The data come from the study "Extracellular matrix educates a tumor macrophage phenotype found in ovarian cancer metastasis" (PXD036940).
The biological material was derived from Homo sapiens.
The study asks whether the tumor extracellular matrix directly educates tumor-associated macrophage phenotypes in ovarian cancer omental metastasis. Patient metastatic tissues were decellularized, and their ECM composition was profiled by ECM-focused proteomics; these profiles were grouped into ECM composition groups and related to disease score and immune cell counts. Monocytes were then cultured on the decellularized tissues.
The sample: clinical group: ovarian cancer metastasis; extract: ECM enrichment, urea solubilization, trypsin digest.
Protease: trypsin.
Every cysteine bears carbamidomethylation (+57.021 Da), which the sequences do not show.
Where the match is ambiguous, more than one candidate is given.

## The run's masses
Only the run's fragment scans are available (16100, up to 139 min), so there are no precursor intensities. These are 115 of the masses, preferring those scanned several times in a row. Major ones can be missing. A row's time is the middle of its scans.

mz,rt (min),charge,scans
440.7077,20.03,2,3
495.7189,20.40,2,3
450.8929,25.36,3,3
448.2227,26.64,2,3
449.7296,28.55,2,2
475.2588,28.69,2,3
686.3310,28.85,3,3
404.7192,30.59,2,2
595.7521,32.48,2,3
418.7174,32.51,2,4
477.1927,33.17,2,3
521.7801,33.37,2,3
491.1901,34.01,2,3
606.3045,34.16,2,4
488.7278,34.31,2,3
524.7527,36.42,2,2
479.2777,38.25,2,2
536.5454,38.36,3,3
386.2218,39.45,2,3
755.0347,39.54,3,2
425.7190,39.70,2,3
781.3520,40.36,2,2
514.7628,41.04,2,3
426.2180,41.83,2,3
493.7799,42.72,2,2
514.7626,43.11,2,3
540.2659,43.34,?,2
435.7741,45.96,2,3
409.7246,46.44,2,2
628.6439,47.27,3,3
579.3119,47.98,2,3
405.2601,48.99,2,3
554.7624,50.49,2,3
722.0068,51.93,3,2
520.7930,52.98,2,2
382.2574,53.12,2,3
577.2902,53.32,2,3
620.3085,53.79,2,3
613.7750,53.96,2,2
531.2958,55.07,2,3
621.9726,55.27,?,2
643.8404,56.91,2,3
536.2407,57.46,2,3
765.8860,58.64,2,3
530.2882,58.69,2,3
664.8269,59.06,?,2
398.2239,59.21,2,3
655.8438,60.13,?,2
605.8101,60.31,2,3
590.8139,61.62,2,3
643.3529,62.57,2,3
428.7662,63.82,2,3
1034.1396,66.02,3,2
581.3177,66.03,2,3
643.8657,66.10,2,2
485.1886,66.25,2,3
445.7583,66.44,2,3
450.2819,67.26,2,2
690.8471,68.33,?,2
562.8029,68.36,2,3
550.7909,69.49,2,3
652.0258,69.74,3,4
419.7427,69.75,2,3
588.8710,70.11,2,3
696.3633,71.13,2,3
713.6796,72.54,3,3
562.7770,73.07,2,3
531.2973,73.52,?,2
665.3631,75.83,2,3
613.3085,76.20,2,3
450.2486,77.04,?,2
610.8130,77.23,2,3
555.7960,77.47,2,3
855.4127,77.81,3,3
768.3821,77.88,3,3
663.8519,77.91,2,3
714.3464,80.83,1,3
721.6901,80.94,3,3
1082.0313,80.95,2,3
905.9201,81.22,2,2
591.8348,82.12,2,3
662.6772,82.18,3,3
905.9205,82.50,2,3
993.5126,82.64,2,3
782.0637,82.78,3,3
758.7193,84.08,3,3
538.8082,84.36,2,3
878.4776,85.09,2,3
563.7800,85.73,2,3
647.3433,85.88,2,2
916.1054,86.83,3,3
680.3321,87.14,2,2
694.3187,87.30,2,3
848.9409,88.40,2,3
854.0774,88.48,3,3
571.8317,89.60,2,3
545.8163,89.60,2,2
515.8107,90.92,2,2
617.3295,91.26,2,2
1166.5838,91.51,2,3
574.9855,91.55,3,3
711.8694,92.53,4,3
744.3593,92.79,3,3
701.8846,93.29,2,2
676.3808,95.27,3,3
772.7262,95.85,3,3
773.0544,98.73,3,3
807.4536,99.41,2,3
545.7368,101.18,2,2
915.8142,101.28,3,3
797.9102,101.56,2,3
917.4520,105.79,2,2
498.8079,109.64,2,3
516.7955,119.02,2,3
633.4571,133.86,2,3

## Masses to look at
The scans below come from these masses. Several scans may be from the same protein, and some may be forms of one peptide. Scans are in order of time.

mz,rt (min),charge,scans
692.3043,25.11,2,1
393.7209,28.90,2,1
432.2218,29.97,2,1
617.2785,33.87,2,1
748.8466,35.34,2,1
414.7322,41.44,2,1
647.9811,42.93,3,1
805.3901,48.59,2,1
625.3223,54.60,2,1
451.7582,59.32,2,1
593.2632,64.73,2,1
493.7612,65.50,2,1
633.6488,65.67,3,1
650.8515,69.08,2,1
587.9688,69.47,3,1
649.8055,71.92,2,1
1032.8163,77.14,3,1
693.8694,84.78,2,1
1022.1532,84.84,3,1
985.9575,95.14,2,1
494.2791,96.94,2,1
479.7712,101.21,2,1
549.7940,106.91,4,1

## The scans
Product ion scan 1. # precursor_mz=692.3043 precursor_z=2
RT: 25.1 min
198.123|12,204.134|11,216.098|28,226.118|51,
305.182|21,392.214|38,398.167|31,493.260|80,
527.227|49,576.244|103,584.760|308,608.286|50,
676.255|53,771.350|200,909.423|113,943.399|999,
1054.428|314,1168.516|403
Hits:
- TNPQGDYDTSTGK: 0.99
From: Complement C1q subcomponent subunit C (C1QC, P02747)
Assignments:
ion	m/z
y9	943.399
y11	1168.516
y10-NH3	1054.428
y11++	584.760
y7	771.350
y11-NH3++	576.244
y5	493.260
int(PQGDYD)	676.255
int(PQ)	226.118
y6	608.286
y10-H2O++	527.227
y4	392.214
int(PQGD)	398.167
b2	216.098
y3	305.182
int(PQ-CO)	198.123
y2	204.134

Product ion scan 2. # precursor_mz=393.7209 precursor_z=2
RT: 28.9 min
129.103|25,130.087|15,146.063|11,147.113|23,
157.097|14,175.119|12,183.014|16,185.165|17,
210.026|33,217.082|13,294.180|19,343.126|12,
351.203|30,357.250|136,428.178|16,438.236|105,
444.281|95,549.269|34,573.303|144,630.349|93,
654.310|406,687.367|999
Hits:
- VGGESPLK: 0.99
From: Protein disulfide-isomerase TMX3 (TMX3, Q96JJ7)
Assignments:
ion	m/z
y7	687.367
y3	357.250
y4	444.281
y6	630.349
a2	129.103
y1	147.113
y1-NH3	130.087
b2	157.097
int(ES)	217.082

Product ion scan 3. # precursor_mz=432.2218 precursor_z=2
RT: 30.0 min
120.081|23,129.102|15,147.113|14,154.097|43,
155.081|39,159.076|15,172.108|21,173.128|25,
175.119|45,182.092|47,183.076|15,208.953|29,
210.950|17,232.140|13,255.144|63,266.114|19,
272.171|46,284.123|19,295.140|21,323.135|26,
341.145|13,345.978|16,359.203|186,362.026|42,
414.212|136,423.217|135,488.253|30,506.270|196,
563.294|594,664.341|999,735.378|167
Hits:
- QATGFSPR: 0.99
From: Immunoglobulin heavy constant mu (IGHM, P01871) (or a close relative)
Assignments:
ion	m/z
y6	664.341
y5	563.294
y4	506.270
y3	359.203
y7	735.378
precursor-H2O++	423.217
y2-NH3	255.144
b2-H2O	182.092
y2	272.171
y1	175.119
immonium F	120.081
a2	172.108
b3-NH3	284.123
int(TG)	159.076
b2-NH3	183.076
b4-NH3	341.145

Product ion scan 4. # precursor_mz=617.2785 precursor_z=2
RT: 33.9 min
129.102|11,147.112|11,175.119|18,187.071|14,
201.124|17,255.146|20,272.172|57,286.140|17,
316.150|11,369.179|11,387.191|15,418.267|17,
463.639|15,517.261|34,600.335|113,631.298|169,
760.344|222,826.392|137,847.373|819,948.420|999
Hits:
- AN(+0.98)VTSENNMPR: 0.98
From: Integrin alpha-M (ITGAM, P11215)
Assignments:
ion	m/z
y8	948.420
y7	847.373
y6	760.344
y5	631.298
y2	272.172
y4	517.261
y2-NH3	255.146
y1	175.119
b3	286.140
int(VT)	201.124
b4	387.191
b2	187.071
b4-H2O	369.179
y5++	316.150

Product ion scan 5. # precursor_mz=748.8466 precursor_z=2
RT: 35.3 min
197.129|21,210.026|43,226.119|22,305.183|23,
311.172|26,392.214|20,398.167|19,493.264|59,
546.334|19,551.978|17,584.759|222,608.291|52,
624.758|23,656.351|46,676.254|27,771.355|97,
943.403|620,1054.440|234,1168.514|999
Relative to scan 1, the neutral mass is about 113.08 Da heavier. Recurring here: scan 1's y3, y4, y5, y6, y7, y9, y11 and y11++.
Hits:
- LTNPQGDYDTSTGK: 0.99
From: Complement C1q subcomponent subunit C (C1QC, P02747)
Assignments:
ion	m/z
y11	1168.514
y9	943.403
y10-NH3	1054.440
y11++	584.759
y7	771.355
y5	493.264
y6	608.291
b3-H2O	311.172
y3	305.183
int(PQ)	226.119
b2-H2O	197.129
y4	392.214
int(PQGD)	398.167

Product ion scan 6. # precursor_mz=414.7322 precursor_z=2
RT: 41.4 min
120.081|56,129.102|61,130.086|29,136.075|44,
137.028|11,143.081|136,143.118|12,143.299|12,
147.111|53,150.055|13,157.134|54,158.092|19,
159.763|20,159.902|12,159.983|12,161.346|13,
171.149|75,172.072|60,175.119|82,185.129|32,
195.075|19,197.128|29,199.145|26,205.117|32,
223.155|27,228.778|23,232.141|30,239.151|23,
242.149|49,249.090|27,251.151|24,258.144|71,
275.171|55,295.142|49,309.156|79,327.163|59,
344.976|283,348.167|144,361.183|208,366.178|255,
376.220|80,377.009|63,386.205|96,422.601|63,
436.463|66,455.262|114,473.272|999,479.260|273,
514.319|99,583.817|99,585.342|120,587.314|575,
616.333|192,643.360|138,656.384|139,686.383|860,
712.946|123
Hits:
- AAVNTPQK: 0.80
- AAVNPTQK: 0.15
From: DNA polymerase zeta catalytic subunit (REV3L, O60673), if the peptide is right
Assignments, taking the likeliest candidate:
ion	m/z
y4	473.272
y6	686.383
y5	587.314
b2	143.081
y4-H2O	455.262
int(AVNT)	386.205
y2-NH3	258.144
y1-H2O	129.102
y2	275.171
y1	147.111
b3	242.149
y1-NH3	130.086

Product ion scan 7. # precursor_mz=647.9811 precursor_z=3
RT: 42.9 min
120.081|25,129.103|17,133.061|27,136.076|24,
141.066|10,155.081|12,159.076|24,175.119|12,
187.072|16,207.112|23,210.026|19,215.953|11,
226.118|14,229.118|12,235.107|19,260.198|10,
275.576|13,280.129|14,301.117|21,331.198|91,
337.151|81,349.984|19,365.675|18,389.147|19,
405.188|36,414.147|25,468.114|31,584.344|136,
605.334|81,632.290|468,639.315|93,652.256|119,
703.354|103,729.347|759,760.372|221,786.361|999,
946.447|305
Hits:
- GEP(+15.99)GPHGIQGPIGPP(+15.99)GEEGK: 0.35
From: Collagen alpha-2(V) chain (COL5A2, P05997), if the peptide is right
Assignments:
ion	m/z
y8	786.361
y7	729.347
y6	632.290
b10	946.447
b15-H2O++	703.354
y13-NH3++	639.315
int(P(+15.99)GPH)	405.188
a2	159.076
y1-H2O	129.103
b2	187.072
int(GP)	155.081

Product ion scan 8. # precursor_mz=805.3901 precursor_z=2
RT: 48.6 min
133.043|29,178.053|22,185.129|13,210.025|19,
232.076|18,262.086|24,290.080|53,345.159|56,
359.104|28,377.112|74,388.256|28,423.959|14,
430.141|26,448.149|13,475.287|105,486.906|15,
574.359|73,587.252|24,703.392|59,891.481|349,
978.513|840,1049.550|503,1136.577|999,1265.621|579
Hits:
- LACESASSTEVSGALK: 0.99
From: Integrin alpha-M (ITGAM, P11215)
Assignments:
ion	m/z
y12	1136.577
y10	978.513
y13	1265.621
y11	1049.550
y9	891.481
y5	475.287
int(CES)	377.112
y6	574.359
y7	703.392
b3	345.159
int(CE)	290.080
immonium C(cam)	133.043
int(CES-H2O)	359.104
y4	388.256
int(CE-CO)	262.086
int(AC)	232.076
int(ACES)	448.149
b2	185.129

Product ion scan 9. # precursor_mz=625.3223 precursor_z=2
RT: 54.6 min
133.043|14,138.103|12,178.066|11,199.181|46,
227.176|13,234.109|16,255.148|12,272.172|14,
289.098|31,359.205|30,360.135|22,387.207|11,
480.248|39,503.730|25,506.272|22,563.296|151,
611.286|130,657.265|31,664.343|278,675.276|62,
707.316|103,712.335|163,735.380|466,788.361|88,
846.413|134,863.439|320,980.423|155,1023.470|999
Relative to scan 3, the neutral mass is about 386.20 Da heavier. The peaks in common include that scan's y2, y3, y4, y5, y6 and y7.
Hits:
- LICQATGFSPR: 0.99
From: Immunoglobulin heavy constant mu (IGHM, P01871) (or a close relative)
Assignments:
ion	m/z
y9	1023.470
y7	735.380
y8	863.439
y6	664.343
y5	563.296
y8-NH3	846.413
a2	199.181
int(CQ)	289.098
y3	359.205
y9-NH3++	503.730
y4	506.272
int(CQA)	360.135
immonium C(cam)	133.043
y2	272.172
b2	227.176
y2-NH3	255.148
b3	387.207

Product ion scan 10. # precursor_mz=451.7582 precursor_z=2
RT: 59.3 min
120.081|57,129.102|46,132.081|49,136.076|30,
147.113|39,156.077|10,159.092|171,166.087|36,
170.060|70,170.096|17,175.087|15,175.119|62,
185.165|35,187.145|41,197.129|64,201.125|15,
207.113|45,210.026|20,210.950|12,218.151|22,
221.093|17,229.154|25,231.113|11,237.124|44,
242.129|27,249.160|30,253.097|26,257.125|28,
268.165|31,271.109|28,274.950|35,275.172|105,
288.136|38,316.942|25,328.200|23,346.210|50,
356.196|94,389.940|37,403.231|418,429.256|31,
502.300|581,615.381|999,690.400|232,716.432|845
Hits:
- WTLVGAGAK: 0.99
From: Sulfide:quinone oxidoreductase, mitochondrial (SQOR, Q9Y6N5)
Assignments:
ion	m/z
y7	615.381
y8	716.432
y6	502.300
y5	403.231
immonium W	159.092
y3	275.172
y4	346.210
y1-H2O	129.102
y1	147.113
b2	288.136
int(GAGA)	257.125
y4-H2O	328.200
y2	218.151
y2-NH3	201.125

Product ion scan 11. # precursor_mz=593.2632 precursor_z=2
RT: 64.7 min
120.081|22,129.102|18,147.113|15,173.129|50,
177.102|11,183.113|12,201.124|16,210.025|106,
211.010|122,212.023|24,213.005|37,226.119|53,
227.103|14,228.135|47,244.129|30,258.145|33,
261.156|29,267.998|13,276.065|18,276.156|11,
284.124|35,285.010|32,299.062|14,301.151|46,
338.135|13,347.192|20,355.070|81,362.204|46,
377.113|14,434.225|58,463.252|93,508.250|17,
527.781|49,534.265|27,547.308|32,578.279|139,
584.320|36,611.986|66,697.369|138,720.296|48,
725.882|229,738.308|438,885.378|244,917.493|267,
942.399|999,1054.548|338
Hits:
- (+43.01)-SLGFCDTTNK: 0.80
From: Complement C1q subcomponent subunit A (C1QA, P02745), if the peptide is right
Assignments:
ion	m/z
y8	942.399
y6	738.308
y7	885.378
y5	578.279
y4	463.252
b2-H2O	226.119
y6-H2O	720.296
b3	301.151
y3	362.204
b2	244.129
y2	261.156
immonium F	120.081
int(CD)	276.065
y1-H2O	129.102
y1	147.113
int(CDT)	377.113

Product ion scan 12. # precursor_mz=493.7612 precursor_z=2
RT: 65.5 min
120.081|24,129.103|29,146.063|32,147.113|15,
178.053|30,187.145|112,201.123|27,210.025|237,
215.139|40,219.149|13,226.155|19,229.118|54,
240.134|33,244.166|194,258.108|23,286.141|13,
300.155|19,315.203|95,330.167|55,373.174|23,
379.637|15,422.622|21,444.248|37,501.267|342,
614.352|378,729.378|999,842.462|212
Hits:
- DLSGLGAEPK: 0.95
From: Neurabin-1 (PPP1R9A, Q9ULJ8)
Assignments:
ion	m/z
y6	614.352
y5	501.267
y2	244.166
b2	229.118
y4	444.248
y1-H2O	129.103
a2	201.123
b4	373.174
int(GAE)	258.108
y2-H2O	226.155
y1	147.113

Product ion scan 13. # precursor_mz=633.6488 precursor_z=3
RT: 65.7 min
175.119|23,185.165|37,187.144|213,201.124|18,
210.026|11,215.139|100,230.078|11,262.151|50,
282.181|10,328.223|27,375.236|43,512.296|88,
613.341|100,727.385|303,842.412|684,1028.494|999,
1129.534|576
Hits:
- TILVDNNTWN(+0.98)NTHISR: 0.95
From: Dolichyl-diphosphooligosaccharide--protein glycosyltransferase subunit STT3A (STT3A, P46977)
Assignments:
ion	m/z
y8	1028.494
y7	842.412
y9	1129.534
y6	727.385
a2	187.144
y5	613.341
b2	215.139
y4	512.296
y2	262.151
y3	375.236
b3	328.223
y1	175.119
int(IS)	201.124
int(DN)	230.078

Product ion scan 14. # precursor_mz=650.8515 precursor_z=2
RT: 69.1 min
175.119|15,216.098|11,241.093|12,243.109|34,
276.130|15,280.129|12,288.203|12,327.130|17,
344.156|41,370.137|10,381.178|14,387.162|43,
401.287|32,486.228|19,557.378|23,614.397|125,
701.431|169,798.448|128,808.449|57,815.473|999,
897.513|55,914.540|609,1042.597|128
Hits:
- (+43.01)-TNQVNSGGVLLR: 0.80
From: Complement C1q subcomponent subunit C (C1QC, P02747), if the peptide is right
Assignments:
ion	m/z
y8	815.473
y9	914.540
y7	701.431
y8-NH3	798.448
y10	1042.597
y6	614.397
y9-NH3	897.513
b3	387.162
int(NQ)	243.109
y3	401.287
y5	557.378
b4	486.228
y1	175.119
b2-H2O	241.093
y2	288.203
b3-NH3	370.137

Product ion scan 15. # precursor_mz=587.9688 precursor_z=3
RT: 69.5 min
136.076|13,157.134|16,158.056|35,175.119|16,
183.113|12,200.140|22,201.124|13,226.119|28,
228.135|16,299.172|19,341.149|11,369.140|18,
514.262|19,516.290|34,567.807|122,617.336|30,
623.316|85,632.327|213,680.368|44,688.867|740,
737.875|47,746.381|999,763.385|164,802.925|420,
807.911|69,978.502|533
Hits:
- (+43.01)-NLDIERPTYTNLNR: 0.85
From: Tubulin alpha-1A chain (TUBA1A, Q71U36) (or a close relative)
Assignments:
ion	m/z
y12++	746.381
y11++	688.867
y8	978.502
y13++	802.925
y10++	632.327
y9++	567.807
y10-H2O++	623.316
y12-NH3++	737.875
b1	158.056
y4	516.290
y5	617.336
int(NL-CO)	200.140
int(DIER)	514.262
b3-NH3	369.140
int(NL)	228.135
y1	175.119
immonium Y	136.076

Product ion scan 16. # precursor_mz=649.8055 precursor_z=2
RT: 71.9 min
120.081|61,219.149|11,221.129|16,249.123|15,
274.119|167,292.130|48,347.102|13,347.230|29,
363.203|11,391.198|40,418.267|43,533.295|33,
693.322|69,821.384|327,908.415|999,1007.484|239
Hits:
- (+43.01)-TFVSGACDASIK: 0.85
From: Guanine nucleotide-binding protein G(I)/G(S)/G(T) subunit beta-2 (GNB2, P62879)
Assignments:
ion	m/z
y9	908.415
y8	821.384
y10	1007.484
b2-H2O	274.119
y6	693.322
immonium F	120.081
b2	292.130
y4	418.267
b3	391.198
y5	533.295
y3	347.230
int(ACD)	347.102
a3	363.203

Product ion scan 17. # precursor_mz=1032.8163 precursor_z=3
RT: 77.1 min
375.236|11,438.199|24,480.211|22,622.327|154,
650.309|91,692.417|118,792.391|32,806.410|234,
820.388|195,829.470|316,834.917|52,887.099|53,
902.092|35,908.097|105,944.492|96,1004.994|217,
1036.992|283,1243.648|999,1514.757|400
Hits:
- GFP(+15.99)GPP(+15.99)GPDGLP(+15.99)GSM(+15.99)GPP(+15.99)GTP(+15.99)SVDHGFLVTR: 0.30
From: Collagen alpha-1(IV) chain (COL4A1, P02462), if the peptide is right
Assignments:
ion	m/z
y11	1243.648
y14	1514.757
y7	829.470
y20++	1036.992
y15++	806.410
y20-CH4SO++	1004.994
y11++	622.327
y6	692.417
y8	944.492
y16++	834.917
int(P(+15.99)GPP(+15.99)G)	438.199
int(PP(+15.99)GPD)	480.211
y3	375.236

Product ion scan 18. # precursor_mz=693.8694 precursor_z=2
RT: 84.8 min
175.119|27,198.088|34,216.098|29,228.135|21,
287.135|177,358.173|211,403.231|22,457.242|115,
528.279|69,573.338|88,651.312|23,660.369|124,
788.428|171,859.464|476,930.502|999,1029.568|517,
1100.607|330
Hits:
- (+43.01)-TAAAVAAQSGILDR: 0.90
From: Sulfide:quinone oxidoreductase, mitochondrial (SQOR, Q9Y6N5)
Assignments:
ion	m/z
y9	930.502
y10	1029.568
y8	859.464
y11	1100.607
b4	358.173
b3	287.135
y7	788.428
y6	660.369
b5	457.242
y5	573.338
b6	528.279
b2-H2O	198.088
b2	216.098
y1	175.119
y3	403.231

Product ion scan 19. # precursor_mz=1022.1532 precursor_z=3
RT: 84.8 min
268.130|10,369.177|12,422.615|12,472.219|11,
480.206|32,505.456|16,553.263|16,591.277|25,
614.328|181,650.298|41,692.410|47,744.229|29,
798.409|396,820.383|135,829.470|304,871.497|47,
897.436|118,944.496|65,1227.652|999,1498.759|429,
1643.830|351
Hits:
- GFP(+15.99)GPP(+15.99)GPDGLP(+15.99)GSMGPP(+15.99)GTPSVDHGFLVTR: 0.30
From: Collagen alpha-1(IV) chain (COL4A1, P02462), if the peptide is right
Assignments:
ion	m/z
y11	1227.652
y14	1498.759
y15++	798.409
y7	829.470
y11++	614.328
y8	944.496
y6	692.410
int(PP(+15.99)GPD)	480.206
int(P(+15.99)GPDGL)	553.263
int(PP(+15.99)GT)	369.177
b5	472.219
int(P(+15.99)GP)	268.130

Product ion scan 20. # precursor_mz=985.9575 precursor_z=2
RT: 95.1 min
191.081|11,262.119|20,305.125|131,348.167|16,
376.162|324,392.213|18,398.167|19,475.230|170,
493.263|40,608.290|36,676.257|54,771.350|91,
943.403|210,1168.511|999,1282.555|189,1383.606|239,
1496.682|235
Relative to scan 5, the neutral mass is about 474.22 Da heavier. The peaks in common include that scan's y4, y5, y6, y7, y9 and y11.
Hits:
- (+43.01)-FNAVLTNPQGDYDTSTGK: 0.85
From: Complement C1q subcomponent subunit C (C1QC, P02747)
Assignments:
ion	m/z
y11	1168.511
b3	376.162
y13	1383.606
y14	1496.682
y9	943.403
y12	1282.555
b4	475.230
b2	305.125
y7	771.350
int(PQGDYD)	676.257
y5	493.263
y6	608.290
int(PQGD)	398.167
y4	392.213
a3	348.167
b1	191.081

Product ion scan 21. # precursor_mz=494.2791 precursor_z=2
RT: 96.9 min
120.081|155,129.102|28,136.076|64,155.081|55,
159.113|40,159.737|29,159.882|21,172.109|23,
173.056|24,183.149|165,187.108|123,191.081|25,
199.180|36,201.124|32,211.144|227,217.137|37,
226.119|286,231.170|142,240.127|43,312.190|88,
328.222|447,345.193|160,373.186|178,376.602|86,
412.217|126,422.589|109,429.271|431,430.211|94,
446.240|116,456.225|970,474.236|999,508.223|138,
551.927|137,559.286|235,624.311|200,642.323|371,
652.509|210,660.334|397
Hits:
- VSPGAFTPLV: 0.99
From: Decorin (DCN, P07585)
Assignments:
ion	m/z
int(PGAFT)	474.236
y3	328.222
y4	429.271
b7	660.334
b7-H2O	642.323
int(PGA)	226.119
b6	559.286
int(PGAF)	373.186
immonium F	120.081
y2	231.170
b5	412.217
b2	187.108
int(TPL)	312.190
a2	159.113

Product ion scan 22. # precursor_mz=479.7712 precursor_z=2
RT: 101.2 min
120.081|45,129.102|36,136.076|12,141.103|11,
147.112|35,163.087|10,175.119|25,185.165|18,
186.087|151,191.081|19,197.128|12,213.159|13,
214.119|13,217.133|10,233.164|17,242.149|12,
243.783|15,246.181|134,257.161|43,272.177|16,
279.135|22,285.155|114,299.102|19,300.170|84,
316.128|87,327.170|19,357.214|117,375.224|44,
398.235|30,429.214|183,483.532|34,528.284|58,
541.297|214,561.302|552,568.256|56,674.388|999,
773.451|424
Hits:
- (+43.01)-AAVLWEVK: 0.80
From: All-trans-retinol dehydrogenase [NAD(+)] ADH1B (ADH1B, P00325), if the peptide is right
Assignments:
ion	m/z
y5	674.388
y4	561.302
y6	773.451
int(LWE)	429.214
b2	186.087
y2	246.181
y3-H2O	357.214
b3	285.155
int(WE)	316.128
int(LW)	300.170
int(VLWE)	528.284
y3	375.224
a3	257.161
y1-H2O	129.102
y1	147.112
b4	398.235
int(VL-CO)	185.165
int(LW-CO)	272.177
int(VL)	213.159

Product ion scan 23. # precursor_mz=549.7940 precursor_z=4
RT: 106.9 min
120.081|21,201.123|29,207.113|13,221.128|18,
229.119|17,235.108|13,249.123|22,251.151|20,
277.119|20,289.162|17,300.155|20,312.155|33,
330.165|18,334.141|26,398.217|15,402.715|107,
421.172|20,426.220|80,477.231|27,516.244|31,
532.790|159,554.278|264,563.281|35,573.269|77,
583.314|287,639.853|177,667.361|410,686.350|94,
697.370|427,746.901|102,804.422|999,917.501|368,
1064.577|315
Hits:
- LGSFEGLVN(+0.98)LTFIHLQHNR: 0.90
From: Lumican (LUM, P51884)
Assignments:
ion	m/z
y6	804.422
y11++	697.370
y5	667.361
y7	917.501
y8	1064.577
y9++	583.314
y4	554.278
y10++	639.853
y8++	532.790
y6++	402.715
y12++	746.901
b7-H2O	686.350
y3	426.220
b6-H2O	573.269
int(N(+0.98)LT-H2O)	312.155
b5-H2O	516.244
int(N(+0.98)L-CO)	201.123
int(N(+0.98)LTF)	477.231
int(FEG)	334.141
int(TF)	249.123
immonium F	120.081
int(EGL)	300.155
int(GSFE)	421.172
int(FE)	277.119
int(IH)	251.151
int(TF-CO)	221.128
int(N(+0.98)LT)	330.165
int(N(+0.98)L)	229.119
y2	289.162
int(FIH)	398.217
int(SF-CO)	207.113
int(SF)	235.108

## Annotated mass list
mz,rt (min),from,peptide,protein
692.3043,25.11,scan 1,TNPQGDYDTSTGK,C1QC
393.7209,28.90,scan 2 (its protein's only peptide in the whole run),VGGESPLK,TMX3 (rests on one peptide)
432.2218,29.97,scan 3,QATGFSPR,IGHM (or a close relative)
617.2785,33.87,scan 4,AN(+0.98)VTSENNMPR,ITGAM
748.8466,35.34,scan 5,LTNPQGDYDTSTGK,C1QC
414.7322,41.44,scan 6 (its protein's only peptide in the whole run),AAVNTPQK (uncertain),"REV3L, if the peptide is right (rests on one peptide)"
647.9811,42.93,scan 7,GEP(+15.99)GPHGIQGPIGPP(+15.99)GEEGK (only a guess),"COL5A2, if the peptide is right"
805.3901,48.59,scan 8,LACESASSTEVSGALK,ITGAM
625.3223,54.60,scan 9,LICQATGFSPR,IGHM (or a close relative)
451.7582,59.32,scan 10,WTLVGAGAK,SQOR
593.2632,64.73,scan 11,(+43.01)-SLGFCDTTNK (uncertain),"C1QA, if the peptide is right"
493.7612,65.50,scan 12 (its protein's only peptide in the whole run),DLSGLGAEPK,PPP1R9A (rests on one peptide)
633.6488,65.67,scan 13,TILVDNNTWN(+0.98)NTHISR,STT3A
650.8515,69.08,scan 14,(+43.01)-TNQVNSGGVLLR (uncertain),"C1QC, if the peptide is right"
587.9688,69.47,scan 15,(+43.01)-NLDIERPTYTNLNR,TUBA1A (or a close relative)
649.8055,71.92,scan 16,(+43.01)-TFVSGACDASIK,GNB2
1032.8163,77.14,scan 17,GFP(+15.99)GPP(+15.99)GPDGLP(+15.99)GSM(+15.99)GPP(+15.99)GTP(+15.99)SVDHGFLVTR (only a guess),"COL4A1, if the peptide is right"
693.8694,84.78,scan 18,(+43.01)-TAAAVAAQSGILDR,SQOR
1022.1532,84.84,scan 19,GFP(+15.99)GPP(+15.99)GPDGLP(+15.99)GSMGPP(+15.99)GTPSVDHGFLVTR (only a guess),"COL4A1, if the peptide is right"
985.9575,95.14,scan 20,(+43.01)-FNAVLTNPQGDYDTSTGK,C1QC
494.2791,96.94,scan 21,VSPGAFTPLV,DCN
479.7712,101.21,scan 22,(+43.01)-AAVLWEVK (uncertain),"ADH1B, if the peptide is right"
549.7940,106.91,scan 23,LGSFEGLVN(+0.98)LTFIHLQHNR,LUM

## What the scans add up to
- Scans 1, 5 and 20: 3 peptides of Complement C1q subcomponent subunit C (C1QC, P02747). These scans cover residues 140-157 of its 245 residues. Scan 14 may belong here too.
- Scans 3 and 9: 2 peptides of Immunoglobulin heavy constant mu (IGHM, P01871). These scans cover residues 132-142 of its 474 residues. Each could also come from a close relative.
- Scans 4 and 8: 2 peptides of Integrin alpha-M (ITGAM, P11215). These scans cover residues 845-860 and 899-909 of its 1152 residues.
- Scans 10 and 18: 2 peptides of Sulfide:quinone oxidoreductase, mitochondrial (SQOR, Q9Y6N5). These scans cover residues 86-94 and 345-358 of its 450 residues.